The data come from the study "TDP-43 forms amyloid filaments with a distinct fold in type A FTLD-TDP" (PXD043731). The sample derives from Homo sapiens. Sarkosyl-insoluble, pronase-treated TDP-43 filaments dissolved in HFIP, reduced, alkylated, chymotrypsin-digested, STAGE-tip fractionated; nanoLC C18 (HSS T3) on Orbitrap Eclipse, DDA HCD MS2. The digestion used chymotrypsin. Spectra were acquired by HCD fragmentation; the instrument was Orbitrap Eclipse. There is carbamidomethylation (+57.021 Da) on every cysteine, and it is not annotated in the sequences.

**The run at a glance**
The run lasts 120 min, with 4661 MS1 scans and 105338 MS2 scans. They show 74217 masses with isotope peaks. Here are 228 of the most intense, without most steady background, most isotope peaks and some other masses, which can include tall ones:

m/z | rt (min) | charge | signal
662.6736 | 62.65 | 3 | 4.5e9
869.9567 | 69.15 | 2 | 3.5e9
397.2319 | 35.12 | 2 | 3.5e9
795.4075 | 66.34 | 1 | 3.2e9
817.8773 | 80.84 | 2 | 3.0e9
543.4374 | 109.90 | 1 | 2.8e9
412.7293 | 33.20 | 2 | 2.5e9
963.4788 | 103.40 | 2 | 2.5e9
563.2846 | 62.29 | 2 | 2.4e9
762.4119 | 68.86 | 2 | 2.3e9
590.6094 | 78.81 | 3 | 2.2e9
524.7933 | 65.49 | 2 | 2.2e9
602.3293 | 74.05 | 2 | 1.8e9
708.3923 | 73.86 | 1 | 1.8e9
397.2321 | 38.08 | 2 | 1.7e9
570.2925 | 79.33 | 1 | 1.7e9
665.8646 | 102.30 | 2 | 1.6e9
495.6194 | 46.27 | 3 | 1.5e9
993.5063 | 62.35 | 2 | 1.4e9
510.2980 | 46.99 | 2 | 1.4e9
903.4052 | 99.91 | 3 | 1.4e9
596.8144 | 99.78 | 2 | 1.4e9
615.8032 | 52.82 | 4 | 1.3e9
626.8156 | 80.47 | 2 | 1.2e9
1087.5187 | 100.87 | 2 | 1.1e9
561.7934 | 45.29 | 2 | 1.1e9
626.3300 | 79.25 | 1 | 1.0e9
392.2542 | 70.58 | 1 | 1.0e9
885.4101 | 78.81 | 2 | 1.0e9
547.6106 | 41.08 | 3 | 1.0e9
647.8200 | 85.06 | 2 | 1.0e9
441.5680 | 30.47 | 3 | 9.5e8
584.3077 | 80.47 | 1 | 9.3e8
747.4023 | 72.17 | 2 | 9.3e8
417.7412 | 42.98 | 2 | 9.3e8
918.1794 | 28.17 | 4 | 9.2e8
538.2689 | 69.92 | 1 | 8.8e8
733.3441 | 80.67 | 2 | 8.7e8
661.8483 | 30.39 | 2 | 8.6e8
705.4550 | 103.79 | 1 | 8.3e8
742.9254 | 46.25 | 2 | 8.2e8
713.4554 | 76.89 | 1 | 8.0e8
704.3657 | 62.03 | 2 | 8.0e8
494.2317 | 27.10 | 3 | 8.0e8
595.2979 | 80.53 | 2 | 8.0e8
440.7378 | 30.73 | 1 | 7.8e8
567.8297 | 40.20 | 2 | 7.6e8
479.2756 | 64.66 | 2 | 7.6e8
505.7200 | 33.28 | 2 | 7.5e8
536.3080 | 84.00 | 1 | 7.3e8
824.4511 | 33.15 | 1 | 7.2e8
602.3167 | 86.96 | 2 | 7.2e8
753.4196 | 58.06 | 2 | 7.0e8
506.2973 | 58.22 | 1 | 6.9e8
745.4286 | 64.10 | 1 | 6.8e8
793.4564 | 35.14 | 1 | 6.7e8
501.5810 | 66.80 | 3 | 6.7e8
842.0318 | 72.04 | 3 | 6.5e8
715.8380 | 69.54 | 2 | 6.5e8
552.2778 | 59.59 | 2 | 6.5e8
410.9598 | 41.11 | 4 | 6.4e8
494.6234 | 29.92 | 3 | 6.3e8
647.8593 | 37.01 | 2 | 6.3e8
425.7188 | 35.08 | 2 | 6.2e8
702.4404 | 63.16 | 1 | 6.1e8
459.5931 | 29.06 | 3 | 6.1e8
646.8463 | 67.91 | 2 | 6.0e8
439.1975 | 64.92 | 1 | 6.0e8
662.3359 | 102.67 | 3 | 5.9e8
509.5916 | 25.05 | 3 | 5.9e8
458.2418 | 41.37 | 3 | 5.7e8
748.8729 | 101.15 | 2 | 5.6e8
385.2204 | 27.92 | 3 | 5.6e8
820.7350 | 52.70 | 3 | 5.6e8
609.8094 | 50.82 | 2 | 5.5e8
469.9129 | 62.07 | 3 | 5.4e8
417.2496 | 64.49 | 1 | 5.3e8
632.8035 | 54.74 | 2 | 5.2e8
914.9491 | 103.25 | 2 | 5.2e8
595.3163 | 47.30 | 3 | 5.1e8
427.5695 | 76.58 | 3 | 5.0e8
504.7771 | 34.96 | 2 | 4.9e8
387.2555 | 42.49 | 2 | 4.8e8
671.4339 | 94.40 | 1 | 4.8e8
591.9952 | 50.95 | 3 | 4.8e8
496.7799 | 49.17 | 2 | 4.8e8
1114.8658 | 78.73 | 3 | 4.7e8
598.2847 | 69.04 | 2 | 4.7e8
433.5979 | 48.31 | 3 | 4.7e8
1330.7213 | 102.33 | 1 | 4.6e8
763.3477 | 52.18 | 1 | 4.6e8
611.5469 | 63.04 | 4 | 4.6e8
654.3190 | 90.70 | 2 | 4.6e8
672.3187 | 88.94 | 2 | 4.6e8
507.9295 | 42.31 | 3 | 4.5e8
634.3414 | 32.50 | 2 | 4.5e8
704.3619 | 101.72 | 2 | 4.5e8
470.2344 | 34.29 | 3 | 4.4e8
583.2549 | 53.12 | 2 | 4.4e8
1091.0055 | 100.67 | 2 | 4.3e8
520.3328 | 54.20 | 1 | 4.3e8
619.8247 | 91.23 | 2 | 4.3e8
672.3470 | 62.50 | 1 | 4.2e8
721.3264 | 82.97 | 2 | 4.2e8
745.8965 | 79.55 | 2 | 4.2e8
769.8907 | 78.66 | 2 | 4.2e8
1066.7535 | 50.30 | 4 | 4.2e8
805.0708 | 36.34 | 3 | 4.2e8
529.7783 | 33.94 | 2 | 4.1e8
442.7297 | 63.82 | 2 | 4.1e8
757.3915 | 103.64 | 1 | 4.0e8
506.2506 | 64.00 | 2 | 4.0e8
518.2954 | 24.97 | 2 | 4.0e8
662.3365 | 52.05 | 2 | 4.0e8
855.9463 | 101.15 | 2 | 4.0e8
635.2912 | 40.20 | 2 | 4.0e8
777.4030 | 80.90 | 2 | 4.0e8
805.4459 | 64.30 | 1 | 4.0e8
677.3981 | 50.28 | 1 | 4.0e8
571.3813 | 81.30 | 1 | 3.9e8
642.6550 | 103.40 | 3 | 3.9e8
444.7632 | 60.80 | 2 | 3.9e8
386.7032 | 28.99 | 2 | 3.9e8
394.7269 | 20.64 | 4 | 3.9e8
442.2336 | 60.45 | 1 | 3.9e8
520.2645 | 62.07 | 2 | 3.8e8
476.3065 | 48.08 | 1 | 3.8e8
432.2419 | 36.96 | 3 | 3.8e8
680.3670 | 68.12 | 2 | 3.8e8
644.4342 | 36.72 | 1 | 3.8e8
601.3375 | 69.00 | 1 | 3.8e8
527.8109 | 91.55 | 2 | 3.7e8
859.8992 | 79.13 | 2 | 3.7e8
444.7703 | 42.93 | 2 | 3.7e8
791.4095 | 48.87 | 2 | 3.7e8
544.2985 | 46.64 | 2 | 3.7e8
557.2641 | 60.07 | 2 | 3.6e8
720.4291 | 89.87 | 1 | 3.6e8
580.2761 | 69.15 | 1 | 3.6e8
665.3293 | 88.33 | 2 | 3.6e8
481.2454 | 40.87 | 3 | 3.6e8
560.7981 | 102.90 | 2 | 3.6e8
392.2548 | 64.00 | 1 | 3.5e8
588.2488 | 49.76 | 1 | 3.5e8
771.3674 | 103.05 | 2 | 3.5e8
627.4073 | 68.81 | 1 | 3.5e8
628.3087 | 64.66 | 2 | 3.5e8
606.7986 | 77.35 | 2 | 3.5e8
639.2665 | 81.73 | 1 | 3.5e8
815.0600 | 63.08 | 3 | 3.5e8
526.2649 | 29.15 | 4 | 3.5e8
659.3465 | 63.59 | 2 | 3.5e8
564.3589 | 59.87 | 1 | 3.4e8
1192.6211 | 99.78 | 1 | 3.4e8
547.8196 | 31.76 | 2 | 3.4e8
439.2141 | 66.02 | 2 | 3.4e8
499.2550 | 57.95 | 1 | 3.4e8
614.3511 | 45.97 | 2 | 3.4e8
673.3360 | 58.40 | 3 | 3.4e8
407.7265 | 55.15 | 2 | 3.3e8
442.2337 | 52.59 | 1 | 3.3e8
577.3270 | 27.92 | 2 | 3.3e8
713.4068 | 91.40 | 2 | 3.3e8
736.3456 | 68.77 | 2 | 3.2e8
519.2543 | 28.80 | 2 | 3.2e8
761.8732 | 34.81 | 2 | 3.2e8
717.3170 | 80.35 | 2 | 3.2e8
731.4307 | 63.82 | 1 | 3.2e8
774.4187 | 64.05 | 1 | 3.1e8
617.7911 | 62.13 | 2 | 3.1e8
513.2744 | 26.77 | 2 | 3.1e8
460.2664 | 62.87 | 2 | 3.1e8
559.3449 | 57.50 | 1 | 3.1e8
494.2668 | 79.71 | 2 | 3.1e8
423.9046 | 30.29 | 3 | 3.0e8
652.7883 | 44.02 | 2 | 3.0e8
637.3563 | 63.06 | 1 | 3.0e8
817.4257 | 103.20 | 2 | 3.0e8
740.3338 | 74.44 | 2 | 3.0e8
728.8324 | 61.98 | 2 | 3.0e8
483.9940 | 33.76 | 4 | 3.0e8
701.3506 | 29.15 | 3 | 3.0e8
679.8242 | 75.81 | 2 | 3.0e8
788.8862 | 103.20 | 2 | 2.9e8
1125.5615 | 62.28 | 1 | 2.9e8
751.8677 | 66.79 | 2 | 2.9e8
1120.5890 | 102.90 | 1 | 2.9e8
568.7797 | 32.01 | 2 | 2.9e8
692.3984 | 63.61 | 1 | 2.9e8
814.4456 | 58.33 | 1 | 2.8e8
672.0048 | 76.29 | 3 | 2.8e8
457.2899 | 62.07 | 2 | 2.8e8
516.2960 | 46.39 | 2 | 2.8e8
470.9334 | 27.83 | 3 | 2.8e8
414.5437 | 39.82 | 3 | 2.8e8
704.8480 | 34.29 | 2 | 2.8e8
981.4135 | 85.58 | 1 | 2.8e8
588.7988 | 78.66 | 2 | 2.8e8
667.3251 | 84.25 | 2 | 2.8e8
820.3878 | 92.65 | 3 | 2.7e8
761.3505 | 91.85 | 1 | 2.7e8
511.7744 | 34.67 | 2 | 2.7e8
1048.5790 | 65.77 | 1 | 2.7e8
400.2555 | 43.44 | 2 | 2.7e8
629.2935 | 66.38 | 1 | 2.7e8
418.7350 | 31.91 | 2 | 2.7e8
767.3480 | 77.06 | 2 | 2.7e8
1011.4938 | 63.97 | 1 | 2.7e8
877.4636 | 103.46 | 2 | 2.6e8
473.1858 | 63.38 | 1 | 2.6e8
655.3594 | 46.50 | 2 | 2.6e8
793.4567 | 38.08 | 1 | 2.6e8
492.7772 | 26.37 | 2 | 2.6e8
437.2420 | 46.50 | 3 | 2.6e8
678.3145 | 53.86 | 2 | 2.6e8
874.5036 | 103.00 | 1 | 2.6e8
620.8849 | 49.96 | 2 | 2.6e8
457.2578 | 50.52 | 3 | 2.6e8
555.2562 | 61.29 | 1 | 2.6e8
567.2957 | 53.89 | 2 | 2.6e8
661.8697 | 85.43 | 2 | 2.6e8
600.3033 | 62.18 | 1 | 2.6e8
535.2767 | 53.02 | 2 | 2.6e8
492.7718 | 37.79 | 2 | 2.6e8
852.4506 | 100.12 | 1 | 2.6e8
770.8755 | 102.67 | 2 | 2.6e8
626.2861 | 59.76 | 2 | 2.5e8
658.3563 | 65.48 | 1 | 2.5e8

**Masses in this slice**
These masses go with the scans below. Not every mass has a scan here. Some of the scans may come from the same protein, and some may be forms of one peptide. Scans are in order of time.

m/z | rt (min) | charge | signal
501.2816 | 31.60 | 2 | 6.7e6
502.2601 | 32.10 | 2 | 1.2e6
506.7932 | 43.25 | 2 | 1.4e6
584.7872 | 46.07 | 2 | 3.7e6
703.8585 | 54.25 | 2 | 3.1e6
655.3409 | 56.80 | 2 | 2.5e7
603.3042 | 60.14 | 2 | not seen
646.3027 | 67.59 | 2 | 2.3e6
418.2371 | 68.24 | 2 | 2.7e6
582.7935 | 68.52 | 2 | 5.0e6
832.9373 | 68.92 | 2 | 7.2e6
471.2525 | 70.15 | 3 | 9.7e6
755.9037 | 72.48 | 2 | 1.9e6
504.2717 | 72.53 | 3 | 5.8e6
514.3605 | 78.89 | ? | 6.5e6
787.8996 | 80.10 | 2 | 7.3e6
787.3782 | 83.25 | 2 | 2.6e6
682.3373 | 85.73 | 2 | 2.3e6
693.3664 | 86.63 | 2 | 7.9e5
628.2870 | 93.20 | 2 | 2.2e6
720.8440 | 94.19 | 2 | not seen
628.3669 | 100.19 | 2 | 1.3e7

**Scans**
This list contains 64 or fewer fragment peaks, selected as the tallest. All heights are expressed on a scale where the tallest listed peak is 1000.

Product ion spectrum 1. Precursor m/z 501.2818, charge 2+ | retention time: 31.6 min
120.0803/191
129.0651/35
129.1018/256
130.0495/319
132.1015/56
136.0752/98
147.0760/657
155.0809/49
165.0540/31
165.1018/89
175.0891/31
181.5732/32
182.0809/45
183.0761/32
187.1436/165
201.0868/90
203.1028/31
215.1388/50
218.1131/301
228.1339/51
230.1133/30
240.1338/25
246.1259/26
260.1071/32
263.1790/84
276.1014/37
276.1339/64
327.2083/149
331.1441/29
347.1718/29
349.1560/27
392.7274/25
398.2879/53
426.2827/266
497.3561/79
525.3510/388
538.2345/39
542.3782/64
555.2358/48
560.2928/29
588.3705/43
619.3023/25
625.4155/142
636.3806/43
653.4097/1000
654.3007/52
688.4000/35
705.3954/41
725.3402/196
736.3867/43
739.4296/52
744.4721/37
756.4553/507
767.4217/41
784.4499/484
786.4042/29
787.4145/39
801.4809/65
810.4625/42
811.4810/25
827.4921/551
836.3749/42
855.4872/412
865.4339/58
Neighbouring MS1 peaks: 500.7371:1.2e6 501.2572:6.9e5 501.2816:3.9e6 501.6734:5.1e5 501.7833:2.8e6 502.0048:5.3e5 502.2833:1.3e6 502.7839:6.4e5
Peak identities: 129.0651 is y1-H2O; 130.0495 is y1-NH3; 147.0760 is y1; 201.0868 is y2-NH3; 218.1131 is y2; 228.1339 is internal-VQ; 260.1071 is internal-QM; 263.1790 is b5++; 331.1441 is y3-H2O; 349.1560 is y3; 392.7274 is b7++; 398.2879 is a4; 426.2827 is b4; 497.3561 is a5; 525.3510 is b5; 625.4155 is a6; 636.3806 is b6-NH3; 653.4097 is b6; 756.4553 is a7; 767.4217 is b7-NH3; 784.4499 is b7; 827.4921 is a8; 855.4872 is b8
Rank 1: RAVVVQMAQ (0.99)
Protein: Membrane protein MLC1 (MLC1, Q15049)

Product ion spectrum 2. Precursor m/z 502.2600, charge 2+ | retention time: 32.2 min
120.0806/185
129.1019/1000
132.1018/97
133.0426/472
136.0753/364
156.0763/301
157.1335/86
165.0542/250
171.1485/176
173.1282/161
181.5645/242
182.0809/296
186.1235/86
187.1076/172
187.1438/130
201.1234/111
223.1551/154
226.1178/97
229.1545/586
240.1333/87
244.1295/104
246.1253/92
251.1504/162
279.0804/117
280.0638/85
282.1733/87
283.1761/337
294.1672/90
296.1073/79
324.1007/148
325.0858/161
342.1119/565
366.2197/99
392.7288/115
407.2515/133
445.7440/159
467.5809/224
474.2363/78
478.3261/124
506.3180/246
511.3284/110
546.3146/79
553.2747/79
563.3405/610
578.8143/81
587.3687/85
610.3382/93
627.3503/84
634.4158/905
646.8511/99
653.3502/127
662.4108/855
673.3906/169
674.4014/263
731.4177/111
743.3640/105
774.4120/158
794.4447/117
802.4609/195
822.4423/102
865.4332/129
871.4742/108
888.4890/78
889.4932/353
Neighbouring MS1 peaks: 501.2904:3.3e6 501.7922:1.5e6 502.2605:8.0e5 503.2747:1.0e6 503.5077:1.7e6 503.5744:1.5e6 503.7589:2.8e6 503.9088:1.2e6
Peak identities: 133.0426 is C(cam) immonium; 136.0753 is Y immonium; 182.0809 is y1; 282.1733 is b5++; 294.1672 is b2; 324.1007 is y2-H2O; 342.1119 is y2; 407.2515 is b3; 478.3261 is a4; 506.3180 is b4; 546.3146 is b5-NH3; 563.3405 is b5; 634.4158 is a6; 662.4108 is b6; 794.4447 is a7; 822.4423 is b7
Rank 1: RHLVGVCY (0.99)
Protein: Cytochrome c1, heme protein, mitochondrial (CYC1, P08574)

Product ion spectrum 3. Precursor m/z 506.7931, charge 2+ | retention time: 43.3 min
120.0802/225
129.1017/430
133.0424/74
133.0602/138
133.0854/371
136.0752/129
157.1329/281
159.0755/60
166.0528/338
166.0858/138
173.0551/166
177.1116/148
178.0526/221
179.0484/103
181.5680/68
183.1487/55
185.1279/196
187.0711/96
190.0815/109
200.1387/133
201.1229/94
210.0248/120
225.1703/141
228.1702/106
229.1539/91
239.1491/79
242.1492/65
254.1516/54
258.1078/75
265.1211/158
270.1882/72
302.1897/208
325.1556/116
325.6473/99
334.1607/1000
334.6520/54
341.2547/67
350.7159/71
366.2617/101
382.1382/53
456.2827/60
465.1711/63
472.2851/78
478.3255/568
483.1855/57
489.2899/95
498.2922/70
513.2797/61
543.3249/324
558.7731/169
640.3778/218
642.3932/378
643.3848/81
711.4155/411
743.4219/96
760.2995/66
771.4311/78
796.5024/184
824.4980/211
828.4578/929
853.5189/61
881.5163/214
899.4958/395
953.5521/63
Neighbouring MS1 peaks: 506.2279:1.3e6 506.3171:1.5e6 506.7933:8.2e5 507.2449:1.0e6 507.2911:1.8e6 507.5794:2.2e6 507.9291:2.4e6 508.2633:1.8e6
Peak identities: 157.1329 is a2; 185.1279 is b2; 229.1539 is y2; 242.1492 is b3; 258.1078 is internal-AGE; 472.2851 is y4; 543.3249 is y5; 642.3932 is y6; 771.4311 is y7; 828.4578 is y8; 899.4958 is y9
Rank 1: LAGEVARSPL (0.99)
Protein: Membrane protein MLC1 (MLC1, Q15049)

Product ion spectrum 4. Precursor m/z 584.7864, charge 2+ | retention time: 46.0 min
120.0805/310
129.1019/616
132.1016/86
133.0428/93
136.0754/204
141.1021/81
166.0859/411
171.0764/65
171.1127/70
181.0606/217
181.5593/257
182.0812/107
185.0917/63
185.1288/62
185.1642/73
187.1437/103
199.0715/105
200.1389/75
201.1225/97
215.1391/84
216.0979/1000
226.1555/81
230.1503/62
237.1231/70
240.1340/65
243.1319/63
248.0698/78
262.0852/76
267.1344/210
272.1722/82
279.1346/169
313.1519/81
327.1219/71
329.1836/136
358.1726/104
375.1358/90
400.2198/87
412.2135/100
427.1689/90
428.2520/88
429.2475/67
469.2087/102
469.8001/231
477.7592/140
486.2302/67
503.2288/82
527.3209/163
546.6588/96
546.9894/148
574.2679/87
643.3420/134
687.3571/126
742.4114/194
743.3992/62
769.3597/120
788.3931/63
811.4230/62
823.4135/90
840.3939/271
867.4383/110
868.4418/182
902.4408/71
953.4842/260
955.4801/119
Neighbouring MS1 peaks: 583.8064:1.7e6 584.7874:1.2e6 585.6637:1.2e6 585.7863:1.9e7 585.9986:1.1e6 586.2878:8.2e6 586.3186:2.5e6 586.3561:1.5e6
Peak identities: 120.0805 is F immonium; 133.0428 is C(cam) immonium; 166.0859 is y1; 199.0715 is b2-NH3; 216.0979 is b2; 267.1344 is y2; 329.1836 is b3; 375.1358 is internal-DVC; 400.2198 is b4; 427.1689 is y3; 428.2520 is internal-IAKD; 503.2288 is internal-KDVC; 643.3420 is b6; 742.4114 is b7; 769.3597 is y6; 840.3939 is y7; 902.4408 is b8; 953.4842 is y8
Rank 1: SQIAKDVCTF (0.99)
Protein: Cytochrome c1, heme protein, mitochondrial (CYC1, P08574)

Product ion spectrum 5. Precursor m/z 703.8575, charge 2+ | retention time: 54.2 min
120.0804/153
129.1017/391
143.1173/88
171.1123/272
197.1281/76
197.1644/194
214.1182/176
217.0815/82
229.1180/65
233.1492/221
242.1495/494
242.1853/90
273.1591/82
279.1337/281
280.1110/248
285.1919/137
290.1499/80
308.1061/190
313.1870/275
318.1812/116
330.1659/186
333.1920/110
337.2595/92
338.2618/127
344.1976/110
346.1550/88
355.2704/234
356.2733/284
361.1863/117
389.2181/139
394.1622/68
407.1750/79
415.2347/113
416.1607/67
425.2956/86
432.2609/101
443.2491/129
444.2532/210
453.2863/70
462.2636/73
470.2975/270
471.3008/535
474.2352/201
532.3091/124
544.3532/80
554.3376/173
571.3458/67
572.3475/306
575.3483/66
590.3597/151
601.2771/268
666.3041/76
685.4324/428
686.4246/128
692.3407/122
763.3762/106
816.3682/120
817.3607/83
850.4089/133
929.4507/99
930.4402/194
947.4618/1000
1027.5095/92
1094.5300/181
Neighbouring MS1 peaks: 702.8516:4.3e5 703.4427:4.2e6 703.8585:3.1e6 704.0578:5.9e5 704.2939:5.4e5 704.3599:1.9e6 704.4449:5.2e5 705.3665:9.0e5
Peak identities: 120.0804 is F immonium; 143.1173 is a2; 171.1123 is b2; 214.1182 is internal-AAA; 229.1180 is y2-NH3; 242.1495 is b3; 285.1919 is a4; 290.1499 is internal-AAF; 313.1870 is b4; 330.1659 is y3-NH3; 346.1550 is internal-CGK; 361.1863 is internal-AAAF; 416.1607 is internal-PSAC; 474.2352 is y9++; 532.3091 is y5; 601.2771 is internal-PSACGK; 692.3407 is y6; 763.3762 is y7; 850.4089 is y8; 929.4507 is y9-H2O; 930.4402 is y9-NH3; 947.4618 is y9; 1094.5300 is y10
Rank 1: VAAAFPSACGKTNL (0.99)
Protein: Phosphoenolpyruvate carboxykinase [GTP], mitochondrial (PCK2, Q16822)

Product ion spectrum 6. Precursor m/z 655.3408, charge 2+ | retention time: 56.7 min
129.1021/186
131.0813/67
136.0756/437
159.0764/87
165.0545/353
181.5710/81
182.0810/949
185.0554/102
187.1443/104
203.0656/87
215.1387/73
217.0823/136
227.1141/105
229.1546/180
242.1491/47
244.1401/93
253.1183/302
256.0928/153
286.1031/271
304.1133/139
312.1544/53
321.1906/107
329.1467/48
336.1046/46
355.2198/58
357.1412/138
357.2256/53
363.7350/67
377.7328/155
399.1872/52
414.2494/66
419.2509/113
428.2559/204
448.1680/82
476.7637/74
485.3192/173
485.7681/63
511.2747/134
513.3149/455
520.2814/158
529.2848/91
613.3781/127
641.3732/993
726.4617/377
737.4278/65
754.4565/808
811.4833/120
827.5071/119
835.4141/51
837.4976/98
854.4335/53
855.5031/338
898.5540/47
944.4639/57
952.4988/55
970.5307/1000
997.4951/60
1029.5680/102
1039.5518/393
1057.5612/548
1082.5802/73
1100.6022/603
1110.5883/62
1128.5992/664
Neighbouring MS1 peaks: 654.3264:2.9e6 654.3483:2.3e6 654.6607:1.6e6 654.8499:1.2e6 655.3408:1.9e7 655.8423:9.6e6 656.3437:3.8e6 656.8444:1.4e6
Peak identities: 131.0813 is internal-SA-CO; 136.0756 is Y immonium; 159.0764 is internal-SA; 182.0810 is y1; 185.0554 is internal-DS-H2O; 187.1443 is internal-LT-CO; 203.0656 is internal-DS; 215.1387 is internal-LT; 217.0823 is internal-TD; 227.1141 is b2-NH3; 242.1491 is internal-QL; 244.1401 is b2; 253.1183 is y2; 286.1031 is internal-TDS-H2O; 304.1133 is internal-TDS; 321.1906 is b6++; 357.2256 is b3; 377.7328 is b7++; 414.2494 is b4; 419.2509 is b8-H2O++; 428.2559 is b8++; 476.7637 is b9-H2O++; 485.3192 is a5; 485.7681 is b9++; 513.3149 is b5; 520.2814 is b10-H2O++; 529.2848 is b10++; 613.3781 is a6; 641.3732 is b6; 726.4617 is a7; 737.4278 is b7-NH3; 754.4565 is b7; 827.5071 is a8; 837.4976 is b8-H2O; 855.5031 is b8; 970.5307 is b9; 1029.5680 is a10; 1039.5518 is b10-H2O; 1057.5612 is b10; 1100.6022 is a11; 1110.5883 is b11-H2O; 1128.5992 is b11
Rank 1: SRIGVQLTDSAY (0.99)
Protein: Phosphoenolpyruvate carboxykinase [GTP], mitochondrial (PCK2, Q16822)

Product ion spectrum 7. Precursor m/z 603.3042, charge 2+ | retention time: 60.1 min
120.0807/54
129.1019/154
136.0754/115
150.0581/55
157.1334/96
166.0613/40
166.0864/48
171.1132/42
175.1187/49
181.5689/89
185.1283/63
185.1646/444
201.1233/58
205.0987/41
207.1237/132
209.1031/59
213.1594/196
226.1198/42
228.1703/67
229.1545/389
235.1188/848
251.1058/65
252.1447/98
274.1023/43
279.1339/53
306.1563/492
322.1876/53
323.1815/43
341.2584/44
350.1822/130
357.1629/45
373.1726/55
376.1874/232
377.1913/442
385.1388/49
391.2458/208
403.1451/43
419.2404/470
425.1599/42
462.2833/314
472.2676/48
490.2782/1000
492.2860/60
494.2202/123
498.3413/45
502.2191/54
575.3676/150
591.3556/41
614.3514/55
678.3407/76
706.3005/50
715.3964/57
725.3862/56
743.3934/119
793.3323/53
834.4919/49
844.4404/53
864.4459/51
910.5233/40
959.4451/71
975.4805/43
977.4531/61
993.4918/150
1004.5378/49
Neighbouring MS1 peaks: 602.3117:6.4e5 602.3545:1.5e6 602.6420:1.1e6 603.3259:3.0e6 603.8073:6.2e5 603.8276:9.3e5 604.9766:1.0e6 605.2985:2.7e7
Peak identities: 157.1334 is a2; 185.1283 is b2; 229.1545 is y2; 391.2458 is a4; 419.2404 is b4; 678.3407 is b6; 959.4451 is b9-H2O; 977.4531 is b9
Rank 1: AIPHMQPDSPL (0.90)
Protein: Retrotransposon Gag-like protein 6 (RTL6, Q6ICC9)

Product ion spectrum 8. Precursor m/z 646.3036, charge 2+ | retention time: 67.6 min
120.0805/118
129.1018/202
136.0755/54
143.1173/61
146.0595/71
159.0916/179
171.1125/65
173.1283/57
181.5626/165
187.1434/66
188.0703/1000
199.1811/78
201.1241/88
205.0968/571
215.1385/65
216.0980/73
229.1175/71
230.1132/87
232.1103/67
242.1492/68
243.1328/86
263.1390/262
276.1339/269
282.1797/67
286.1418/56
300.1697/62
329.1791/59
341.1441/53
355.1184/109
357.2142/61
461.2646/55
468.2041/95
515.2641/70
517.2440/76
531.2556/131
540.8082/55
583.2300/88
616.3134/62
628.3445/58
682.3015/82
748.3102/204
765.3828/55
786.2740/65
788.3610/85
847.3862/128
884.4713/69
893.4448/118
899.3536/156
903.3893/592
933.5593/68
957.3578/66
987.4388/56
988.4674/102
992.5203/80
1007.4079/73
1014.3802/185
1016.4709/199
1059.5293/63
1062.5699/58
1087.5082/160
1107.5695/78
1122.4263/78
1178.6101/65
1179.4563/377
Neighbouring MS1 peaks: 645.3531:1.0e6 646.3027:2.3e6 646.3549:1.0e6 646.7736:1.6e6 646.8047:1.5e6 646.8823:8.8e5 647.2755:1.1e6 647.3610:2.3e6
Peak identities: 159.0916 is W immonium; 205.0968 is y1; 276.1339 is y2; 357.2142 is b3; 517.2440 is b4; 616.3134 is b5; 788.3610 is b7; 903.3893 is b8; 1016.4709 is b9; 1087.5082 is b10
Rank 1: KVECVGDDIAW (0.99)
Protein: Phosphoenolpyruvate carboxykinase [GTP], mitochondrial (PCK2, Q16822) (or a close relative)
Probably mixed in: IGDCVGCHLDF, charge 2, m/z 646.77; its peaks: 171.1125 is b2; 286.1418 is b3; 531.2556 is y4; 748.3102 is y6; 899.3536 is b8; 1007.4079 is y8; 1179.4563 is y10

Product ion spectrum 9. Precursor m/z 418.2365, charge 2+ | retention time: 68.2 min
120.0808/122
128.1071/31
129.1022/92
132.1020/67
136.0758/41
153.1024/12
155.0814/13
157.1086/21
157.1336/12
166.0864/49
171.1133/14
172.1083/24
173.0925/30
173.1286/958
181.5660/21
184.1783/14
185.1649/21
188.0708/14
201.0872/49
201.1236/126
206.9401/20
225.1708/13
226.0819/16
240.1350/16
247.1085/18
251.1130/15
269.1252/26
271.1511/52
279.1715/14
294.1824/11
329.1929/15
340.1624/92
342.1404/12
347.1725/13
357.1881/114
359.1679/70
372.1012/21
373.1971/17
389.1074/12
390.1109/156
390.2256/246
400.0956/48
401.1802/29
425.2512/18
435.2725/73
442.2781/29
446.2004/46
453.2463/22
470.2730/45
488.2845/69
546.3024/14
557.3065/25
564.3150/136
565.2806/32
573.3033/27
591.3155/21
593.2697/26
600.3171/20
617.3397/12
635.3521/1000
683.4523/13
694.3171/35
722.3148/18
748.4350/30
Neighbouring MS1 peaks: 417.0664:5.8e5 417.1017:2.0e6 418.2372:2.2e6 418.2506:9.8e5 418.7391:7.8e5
Peak identities: 120.0808 is F immonium; 166.0864 is y1; 173.0925 is internal-AE-CO; 173.1286 is a2; 201.0872 is internal-AE; 201.1236 is b2; 279.1715 is y2; 357.1881 is internal-AER; 435.2725 is y3; 470.2730 is internal-LAER; 546.3024 is y4-H2O; 557.3065 is b5; 564.3150 is y4; 617.3397 is y5-H2O; 635.3521 is y5; 748.4350 is y6
Rank 1: SLAERLF (0.98)
Protein: N-acetylaspartate synthetase (NAT8L, Q8N9F0)

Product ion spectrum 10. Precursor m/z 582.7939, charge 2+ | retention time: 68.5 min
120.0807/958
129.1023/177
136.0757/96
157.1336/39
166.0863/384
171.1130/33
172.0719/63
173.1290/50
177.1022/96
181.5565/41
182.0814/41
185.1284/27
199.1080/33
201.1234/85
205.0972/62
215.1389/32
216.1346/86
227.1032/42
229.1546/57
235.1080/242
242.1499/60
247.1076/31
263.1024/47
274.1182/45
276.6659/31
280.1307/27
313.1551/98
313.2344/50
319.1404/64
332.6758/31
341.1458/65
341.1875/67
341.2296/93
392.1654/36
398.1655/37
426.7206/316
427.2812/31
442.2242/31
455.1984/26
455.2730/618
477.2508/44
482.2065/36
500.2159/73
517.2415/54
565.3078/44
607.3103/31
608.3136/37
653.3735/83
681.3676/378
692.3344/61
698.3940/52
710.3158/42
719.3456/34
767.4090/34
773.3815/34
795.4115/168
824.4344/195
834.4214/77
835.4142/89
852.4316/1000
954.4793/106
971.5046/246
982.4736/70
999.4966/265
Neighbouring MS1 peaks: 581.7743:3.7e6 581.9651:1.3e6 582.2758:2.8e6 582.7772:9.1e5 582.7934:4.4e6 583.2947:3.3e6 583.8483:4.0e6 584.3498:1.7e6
Peak identities: 120.0807 is F immonium; 157.1336 is internal-AI-CO; 166.0863 is y1; 172.0719 is internal-NG; 177.1022 is internal-GF-CO; 185.1284 is internal-AI; 199.1080 is internal-PE-CO; 205.0972 is internal-GF; 227.1032 is internal-PE; 276.6659 is b5++; 313.1551 is y2; 313.2344 is a3; 319.1404 is internal-NGF; 332.6758 is b6-NH3++; 341.1458 is internal-NPE; 341.1875 is b6++; 341.2296 is b3; 398.1655 is internal-PENG; 426.7206 is b8++; 427.2812 is a4; 455.2730 is b4; 653.3735 is a6; 681.3676 is b6; 710.3158 is y6; 795.4115 is b7; 824.4344 is a8; 834.4214 is b8-H2O; 852.4316 is b8; 971.5046 is a9; 982.4736 is b9-NH3; 999.4966 is b9
Rank 1: RAINPENGFF (0.99)
Protein: Phosphoenolpyruvate carboxykinase [GTP], mitochondrial (PCK2, Q16822) (or a close relative)

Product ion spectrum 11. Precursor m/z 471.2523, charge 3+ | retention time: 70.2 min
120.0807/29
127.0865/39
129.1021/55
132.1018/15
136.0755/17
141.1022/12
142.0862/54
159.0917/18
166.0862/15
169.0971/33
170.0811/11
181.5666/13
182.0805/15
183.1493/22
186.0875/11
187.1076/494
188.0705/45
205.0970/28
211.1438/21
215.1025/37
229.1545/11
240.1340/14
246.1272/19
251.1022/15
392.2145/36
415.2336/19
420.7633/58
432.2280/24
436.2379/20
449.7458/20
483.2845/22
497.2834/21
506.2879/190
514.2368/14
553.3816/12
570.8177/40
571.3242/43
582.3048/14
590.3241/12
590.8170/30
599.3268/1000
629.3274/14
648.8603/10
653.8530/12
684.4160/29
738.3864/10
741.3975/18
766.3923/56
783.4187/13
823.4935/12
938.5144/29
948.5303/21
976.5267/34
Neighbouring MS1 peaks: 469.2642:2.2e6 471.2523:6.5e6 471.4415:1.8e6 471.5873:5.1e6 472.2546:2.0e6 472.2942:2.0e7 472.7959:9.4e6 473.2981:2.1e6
Peak identities: 159.0917 is W immonium; 183.1493 is internal-PL-CO; 186.0875 is internal-GQ; 187.1076 is a2; 205.0970 is y1; 211.1438 is internal-PL; 215.1025 is b2; 415.2336 is y3; 420.7633 is y6++; 570.8177 is y9++; 571.3242 is y9++ M+1; 590.3241 is y10-H2O++; 590.8170 is y10-NH3++; 599.3268 is y10++; 648.8603 is y11++; 684.4160 is y5; 823.4935 is y6-NH3; 938.5144 is y7-NH3
Rank 1: DVGGQDRIRPLW (0.99)
Protein: ADP-ribosylation factor 4 (ARF4, P18085)

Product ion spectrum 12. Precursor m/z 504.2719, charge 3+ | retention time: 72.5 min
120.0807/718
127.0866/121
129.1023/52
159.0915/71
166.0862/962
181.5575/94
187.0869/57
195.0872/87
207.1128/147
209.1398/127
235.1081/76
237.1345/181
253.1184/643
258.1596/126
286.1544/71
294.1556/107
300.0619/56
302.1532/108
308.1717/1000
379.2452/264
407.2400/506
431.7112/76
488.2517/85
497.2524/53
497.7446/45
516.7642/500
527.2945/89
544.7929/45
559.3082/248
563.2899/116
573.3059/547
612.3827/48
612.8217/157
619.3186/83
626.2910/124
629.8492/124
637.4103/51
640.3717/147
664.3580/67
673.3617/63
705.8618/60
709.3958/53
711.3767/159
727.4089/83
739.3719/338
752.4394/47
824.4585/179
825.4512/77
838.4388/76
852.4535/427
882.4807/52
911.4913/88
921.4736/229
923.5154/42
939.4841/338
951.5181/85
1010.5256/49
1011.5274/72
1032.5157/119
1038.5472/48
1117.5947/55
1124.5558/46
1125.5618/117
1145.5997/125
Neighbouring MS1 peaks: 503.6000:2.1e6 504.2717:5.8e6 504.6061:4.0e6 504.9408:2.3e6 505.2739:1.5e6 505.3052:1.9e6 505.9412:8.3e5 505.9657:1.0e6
Peak identities: 120.0807 is F immonium; 166.0862 is y1; 195.0872 is internal-GH; 209.1398 is internal-HV-CO; 235.1081 is y2-H2O; 237.1345 is internal-HV; 253.1184 is y2; 294.1556 is internal-GHV; 308.1717 is b3; 379.2452 is a4; 407.2400 is b4; 516.7642 is b9++; 527.2945 is internal-QREI; 573.3059 is b10++; 619.3186 is b6; 626.2910 is internal-PDQRE; 629.8492 is b11++; 664.3580 is b12-H2O++; 673.3617 is b12++; 739.3719 is internal-PDQREI; 1032.5157 is b9; 1145.5997 is b10
Rank 1: IGHVPDQREIISF (0.99)
Protein: Phosphoenolpyruvate carboxykinase [GTP], mitochondrial (PCK2, Q16822)

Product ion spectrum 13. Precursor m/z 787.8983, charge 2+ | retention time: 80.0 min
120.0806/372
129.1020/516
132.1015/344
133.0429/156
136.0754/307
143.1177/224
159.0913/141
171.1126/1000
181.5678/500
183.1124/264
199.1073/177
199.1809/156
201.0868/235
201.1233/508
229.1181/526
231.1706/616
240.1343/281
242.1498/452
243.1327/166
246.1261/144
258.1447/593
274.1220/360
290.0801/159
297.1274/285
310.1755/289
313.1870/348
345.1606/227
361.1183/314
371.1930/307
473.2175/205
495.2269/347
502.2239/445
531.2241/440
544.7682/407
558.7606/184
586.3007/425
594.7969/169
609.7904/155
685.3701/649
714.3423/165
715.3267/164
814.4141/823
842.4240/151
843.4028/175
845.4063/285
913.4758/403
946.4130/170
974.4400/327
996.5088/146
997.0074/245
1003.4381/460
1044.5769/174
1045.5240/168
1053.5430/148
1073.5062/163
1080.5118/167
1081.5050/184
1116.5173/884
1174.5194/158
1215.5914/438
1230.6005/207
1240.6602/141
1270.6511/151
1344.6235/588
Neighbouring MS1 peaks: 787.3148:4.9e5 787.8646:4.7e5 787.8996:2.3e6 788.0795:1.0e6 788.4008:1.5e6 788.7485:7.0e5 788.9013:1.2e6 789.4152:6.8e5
Peak identities: 132.1015 is y1; 133.0429 is C(cam) immonium; 143.1177 is a2; 171.1126 is b2; 231.1706 is y2; 242.1498 is b3; 313.1870 is internal-PSK; 361.1183 is internal-AEC; 371.1930 is b4; 473.2175 is internal-CPSK; 502.2239 is b9++; 531.2241 is b5; 558.7606 is b10++; 586.3007 is internal-PSKCL; 685.3701 is internal-PSKCLV; 843.4028 is b8; 1003.4381 is b9; 1044.5769 is y9; 1116.5173 is b10; 1215.5914 is b11; 1344.6235 is b12
Rank 1: VAAECPSKCLVEVL (0.99)
Protein: Membrane protein MLC1 (MLC1, Q15049)

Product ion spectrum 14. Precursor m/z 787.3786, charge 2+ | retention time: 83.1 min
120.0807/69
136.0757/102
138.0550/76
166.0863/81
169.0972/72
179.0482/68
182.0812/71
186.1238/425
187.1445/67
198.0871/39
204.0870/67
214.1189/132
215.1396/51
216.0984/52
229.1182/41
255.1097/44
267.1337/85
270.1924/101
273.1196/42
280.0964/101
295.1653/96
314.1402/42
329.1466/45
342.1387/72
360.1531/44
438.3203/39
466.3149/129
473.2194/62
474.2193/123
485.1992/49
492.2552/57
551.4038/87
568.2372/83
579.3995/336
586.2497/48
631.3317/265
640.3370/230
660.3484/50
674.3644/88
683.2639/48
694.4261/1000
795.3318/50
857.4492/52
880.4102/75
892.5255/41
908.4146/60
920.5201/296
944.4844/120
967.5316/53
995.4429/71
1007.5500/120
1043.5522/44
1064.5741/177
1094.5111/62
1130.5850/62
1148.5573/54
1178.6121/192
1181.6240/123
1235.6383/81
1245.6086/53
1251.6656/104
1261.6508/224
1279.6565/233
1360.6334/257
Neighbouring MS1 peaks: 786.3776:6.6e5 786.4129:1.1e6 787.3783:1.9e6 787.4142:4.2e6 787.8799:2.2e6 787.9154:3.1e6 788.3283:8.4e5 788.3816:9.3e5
Peak identities: 120.0807 is F immonium; 166.0863 is y1; 186.1238 is a2; 214.1189 is b2; 267.1337 is y2; 329.1466 is b3; 857.4492 is y8; 944.4844 is y9; 1043.5522 is y10; 1130.5850 is y11; 1245.6086 is y12; 1360.6334 is y13
Rank 1: NVDDSVSGPHLSVTF (0.99)
Protein: Membrane protein MLC1 (MLC1, Q15049)

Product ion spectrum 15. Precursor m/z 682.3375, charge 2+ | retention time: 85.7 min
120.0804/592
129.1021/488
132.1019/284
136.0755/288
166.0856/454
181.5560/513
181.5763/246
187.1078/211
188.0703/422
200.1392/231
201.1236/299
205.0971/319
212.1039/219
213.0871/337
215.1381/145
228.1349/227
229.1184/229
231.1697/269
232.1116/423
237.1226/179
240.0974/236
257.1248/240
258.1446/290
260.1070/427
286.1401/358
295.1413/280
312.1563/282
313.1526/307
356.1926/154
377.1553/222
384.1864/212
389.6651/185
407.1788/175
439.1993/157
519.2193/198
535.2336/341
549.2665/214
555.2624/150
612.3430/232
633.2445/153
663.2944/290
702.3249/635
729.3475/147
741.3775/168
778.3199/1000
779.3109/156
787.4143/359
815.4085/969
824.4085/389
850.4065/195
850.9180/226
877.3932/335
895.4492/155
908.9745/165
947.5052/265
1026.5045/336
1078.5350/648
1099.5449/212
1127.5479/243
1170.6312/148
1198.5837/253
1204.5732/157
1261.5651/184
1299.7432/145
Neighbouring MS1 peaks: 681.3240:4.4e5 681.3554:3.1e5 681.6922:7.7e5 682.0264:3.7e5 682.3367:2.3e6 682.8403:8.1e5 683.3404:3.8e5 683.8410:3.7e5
Peak identities: 120.0804 is F immonium; 166.0856 is y1; 237.1226 is y2; 258.1446 is a3; 286.1401 is b3; 295.1413 is internal-PNT-H2O; 313.1526 is internal-PNT; 384.1864 is internal-PNTA; 549.2665 is y5; 702.3249 is b6; 787.4143 is a7; 815.4085 is b7; 1026.5045 is b9; 1078.5350 is y9; 1127.5479 is b10; 1198.5837 is b11
Rank 1: DGIMERIPNTAF (0.99)
Protein: N-acetylaspartate synthetase (NAT8L, Q8N9F0)

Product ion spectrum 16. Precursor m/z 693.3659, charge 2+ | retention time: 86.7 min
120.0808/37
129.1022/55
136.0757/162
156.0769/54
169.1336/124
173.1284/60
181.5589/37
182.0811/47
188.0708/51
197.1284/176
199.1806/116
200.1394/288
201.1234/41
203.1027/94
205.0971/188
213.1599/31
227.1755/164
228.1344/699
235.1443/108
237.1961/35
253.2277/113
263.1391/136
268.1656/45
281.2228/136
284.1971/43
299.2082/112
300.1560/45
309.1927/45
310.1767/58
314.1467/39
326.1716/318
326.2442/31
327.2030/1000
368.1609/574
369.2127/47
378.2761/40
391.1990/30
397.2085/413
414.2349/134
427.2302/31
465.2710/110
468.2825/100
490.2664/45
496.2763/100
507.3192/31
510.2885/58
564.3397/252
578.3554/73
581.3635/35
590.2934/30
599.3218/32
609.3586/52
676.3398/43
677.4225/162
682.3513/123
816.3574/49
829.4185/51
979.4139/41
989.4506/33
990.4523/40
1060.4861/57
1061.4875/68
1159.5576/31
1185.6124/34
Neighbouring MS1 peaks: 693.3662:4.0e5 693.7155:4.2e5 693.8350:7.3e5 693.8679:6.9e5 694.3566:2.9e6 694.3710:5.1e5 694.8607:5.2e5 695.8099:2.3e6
Peak identities: 120.0808 is F immonium; 156.0769 is y1; 199.1806 is a2; 227.1755 is b2; 314.1467 is y3; 326.2442 is b3; 427.2302 is y4; 682.3513 is y7; 829.4185 is y8; 989.4506 is y9; 990.4523 is y9 M+1; 1060.4861 is y10; 1061.4875 is y10 M+1; 1159.5576 is y11
Rank 1: ILVACFPSAIASH (0.90)
Protein: Membrane protein MLC1 (MLC1, Q15049)

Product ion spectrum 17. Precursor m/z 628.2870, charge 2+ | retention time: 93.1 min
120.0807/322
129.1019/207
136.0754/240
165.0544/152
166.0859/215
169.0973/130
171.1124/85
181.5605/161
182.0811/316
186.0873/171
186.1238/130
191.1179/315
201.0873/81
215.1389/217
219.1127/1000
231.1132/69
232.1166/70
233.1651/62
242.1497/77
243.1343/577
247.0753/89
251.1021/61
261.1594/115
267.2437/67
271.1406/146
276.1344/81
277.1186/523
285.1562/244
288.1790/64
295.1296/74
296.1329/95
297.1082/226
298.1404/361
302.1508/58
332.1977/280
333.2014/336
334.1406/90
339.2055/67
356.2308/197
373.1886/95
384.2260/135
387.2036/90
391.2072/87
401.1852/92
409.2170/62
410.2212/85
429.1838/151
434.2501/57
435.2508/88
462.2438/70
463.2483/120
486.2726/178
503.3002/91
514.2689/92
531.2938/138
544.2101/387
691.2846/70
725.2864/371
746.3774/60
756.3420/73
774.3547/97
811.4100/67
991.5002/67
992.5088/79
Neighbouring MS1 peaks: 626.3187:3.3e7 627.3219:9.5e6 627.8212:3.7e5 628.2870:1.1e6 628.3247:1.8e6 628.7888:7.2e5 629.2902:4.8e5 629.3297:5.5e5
Peak identities: 120.0807 is F immonium; 136.0754 is Y immonium; 171.1124 is b2; 182.0811 is y1; 271.1406 is internal-GNV; 285.1562 is b3; 297.1082 is y2; 298.1404 is internal-PAE; 356.2308 is a4; 384.2260 is b4; 429.1838 is internal-PAEM; 503.3002 is a5; 514.2689 is b5-NH3; 531.2938 is b5; 544.2101 is internal-PAEMD; 725.2864 is y6; 811.4100 is b8-NH3
Rank 1: LGNVFPAEMDY (0.99)
Protein: Membrane protein MLC1 (MLC1, Q15049)

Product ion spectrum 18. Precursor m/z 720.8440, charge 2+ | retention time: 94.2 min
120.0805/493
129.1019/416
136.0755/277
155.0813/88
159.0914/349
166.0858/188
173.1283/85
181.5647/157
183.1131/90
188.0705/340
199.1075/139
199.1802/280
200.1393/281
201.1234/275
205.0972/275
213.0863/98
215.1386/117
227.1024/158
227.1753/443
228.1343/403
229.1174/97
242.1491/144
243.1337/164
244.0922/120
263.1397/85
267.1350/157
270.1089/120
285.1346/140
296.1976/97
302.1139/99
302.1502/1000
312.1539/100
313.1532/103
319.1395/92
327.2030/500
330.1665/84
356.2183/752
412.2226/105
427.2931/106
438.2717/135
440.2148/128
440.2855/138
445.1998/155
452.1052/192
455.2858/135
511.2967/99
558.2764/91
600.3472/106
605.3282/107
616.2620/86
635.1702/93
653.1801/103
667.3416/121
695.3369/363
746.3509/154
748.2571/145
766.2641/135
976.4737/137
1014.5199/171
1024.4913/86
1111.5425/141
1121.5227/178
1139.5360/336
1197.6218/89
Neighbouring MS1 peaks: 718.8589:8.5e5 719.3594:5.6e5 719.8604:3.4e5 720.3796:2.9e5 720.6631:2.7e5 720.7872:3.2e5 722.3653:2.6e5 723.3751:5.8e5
Peak identities: 136.0755 is Y immonium; 159.0914 is W immonium; 205.0972 is y1; 302.1502 is y2; 356.2183 is internal-LEL; 558.2764 is b5; 667.3416 is a6; 695.3369 is b6; 746.3509 is y6; 976.4737 is b9; 1111.5425 is a10; 1121.5227 is b10-H2O; 1139.5360 is b10
Rank 1: SDLELHPPSYPW (0.95)
Protein: Cytochrome c1, heme protein, mitochondrial (CYC1, P08574)

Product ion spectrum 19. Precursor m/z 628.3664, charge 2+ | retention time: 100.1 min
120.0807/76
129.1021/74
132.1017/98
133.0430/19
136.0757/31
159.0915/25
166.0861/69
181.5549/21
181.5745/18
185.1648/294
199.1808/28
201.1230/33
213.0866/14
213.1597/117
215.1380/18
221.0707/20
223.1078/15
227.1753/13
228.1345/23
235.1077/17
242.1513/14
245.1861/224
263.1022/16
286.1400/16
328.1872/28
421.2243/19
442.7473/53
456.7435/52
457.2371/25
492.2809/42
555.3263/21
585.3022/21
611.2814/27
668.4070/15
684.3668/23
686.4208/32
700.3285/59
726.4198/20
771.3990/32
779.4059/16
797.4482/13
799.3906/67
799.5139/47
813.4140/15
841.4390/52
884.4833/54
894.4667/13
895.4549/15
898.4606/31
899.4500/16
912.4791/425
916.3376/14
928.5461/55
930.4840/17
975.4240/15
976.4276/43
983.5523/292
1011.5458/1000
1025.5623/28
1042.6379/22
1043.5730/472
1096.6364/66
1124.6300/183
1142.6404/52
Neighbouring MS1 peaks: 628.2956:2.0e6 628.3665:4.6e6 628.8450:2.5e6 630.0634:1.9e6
Peak identities: 132.1017 is y1; 185.1648 is a2; 213.1597 is b2; 227.1753 is y2-H2O; 245.1861 is y2; 286.1400 is internal-DAV; 328.1872 is b3; 421.2243 is b7++; 456.7435 is b8++; 668.4070 is y6-H2O; 686.4208 is y6; 726.4198 is b6; 841.4390 is b7; 884.4833 is a8; 894.4667 is b8-H2O; 895.4549 is b8-NH3; 912.4791 is b8; 928.5461 is y8; 983.5523 is a9; 1011.5458 is b9; 1025.5623 is y9-H2O; 1043.5730 is y9; 1096.6364 is a10; 1124.6300 is b10; 1142.6404 is y10
Rank 1: LVDELRDAVLL (0.99)
Protein: ADP-ribosylation factor 4 (ARF4, P18085)

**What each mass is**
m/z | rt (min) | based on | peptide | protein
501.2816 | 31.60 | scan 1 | RAVVVQMAQ | MLC1
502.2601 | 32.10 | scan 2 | RHLVGVCY | CYC1
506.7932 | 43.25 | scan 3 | LAGEVARSPL | MLC1
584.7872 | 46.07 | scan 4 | SQIAKDVCTF | CYC1
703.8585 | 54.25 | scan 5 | VAAAFPSACGKTNL | PCK2
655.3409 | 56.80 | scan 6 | SRIGVQLTDSAY | PCK2
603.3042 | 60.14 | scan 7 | AIPHMQPDSPL | RTL6
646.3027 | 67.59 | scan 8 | KVECVGDDIAW | PCK2 (or a close relative)
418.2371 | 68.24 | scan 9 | SLAERLF | NAT8L
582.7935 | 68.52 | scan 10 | RAINPENGFF | PCK2 (or a close relative)
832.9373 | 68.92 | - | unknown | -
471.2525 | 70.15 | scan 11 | DVGGQDRIRPLW | ARF4
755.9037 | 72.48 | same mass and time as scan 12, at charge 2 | IGHVPDQREIISF | PCK2
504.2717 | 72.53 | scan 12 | IGHVPDQREIISF | PCK2
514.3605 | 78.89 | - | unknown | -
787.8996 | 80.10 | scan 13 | VAAECPSKCLVEVL | MLC1
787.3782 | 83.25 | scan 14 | NVDDSVSGPHLSVTF | MLC1
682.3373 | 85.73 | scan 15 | DGIMERIPNTAF | NAT8L
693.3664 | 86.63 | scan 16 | ILVACFPSAIASH | MLC1
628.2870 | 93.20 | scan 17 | LGNVFPAEMDY | MLC1
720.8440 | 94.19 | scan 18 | SDLELHPPSYPW | CYC1
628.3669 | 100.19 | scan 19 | LVDELRDAVLL | ARF4

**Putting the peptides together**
- Scans 1, 3, 13, 14, 16 and 17: 6 peptides of Membrane protein MLC1 (MLC1, Q15049). These scans cover residues 72-82, 218-232, 235-261, 350-359 and 369-377 of its 377 residues.
- Scans 2, 4 and 18: 3 peptides of Cytochrome c1, heme protein, mitochondrial (CYC1, P08574). These scans cover residues 85-96, 133-140 and 264-273 of its 325 residues.
- Scans 5, 6, 8, 10 and 12: 5 peptides of Phosphoenolpyruvate carboxykinase [GTP], mitochondrial (PCK2, Q16822). These scans cover residues 172-183, 237-249, 298-311, 322-332 and 342-351 of its 640 residues. 2 of the peptides could also come from a close relative.
- Scans 9 and 15: 2 peptides of N-acetylaspartate synthetase (NAT8L, Q8N9F0). These scans cover residues 97-108 and 281-287 of its 302 residues.
- Scans 11 and 19: 2 peptides of ADP-ribosylation factor 4 (ARF4, P18085). These scans cover residues 67-78 and 112-122 of its 180 residues.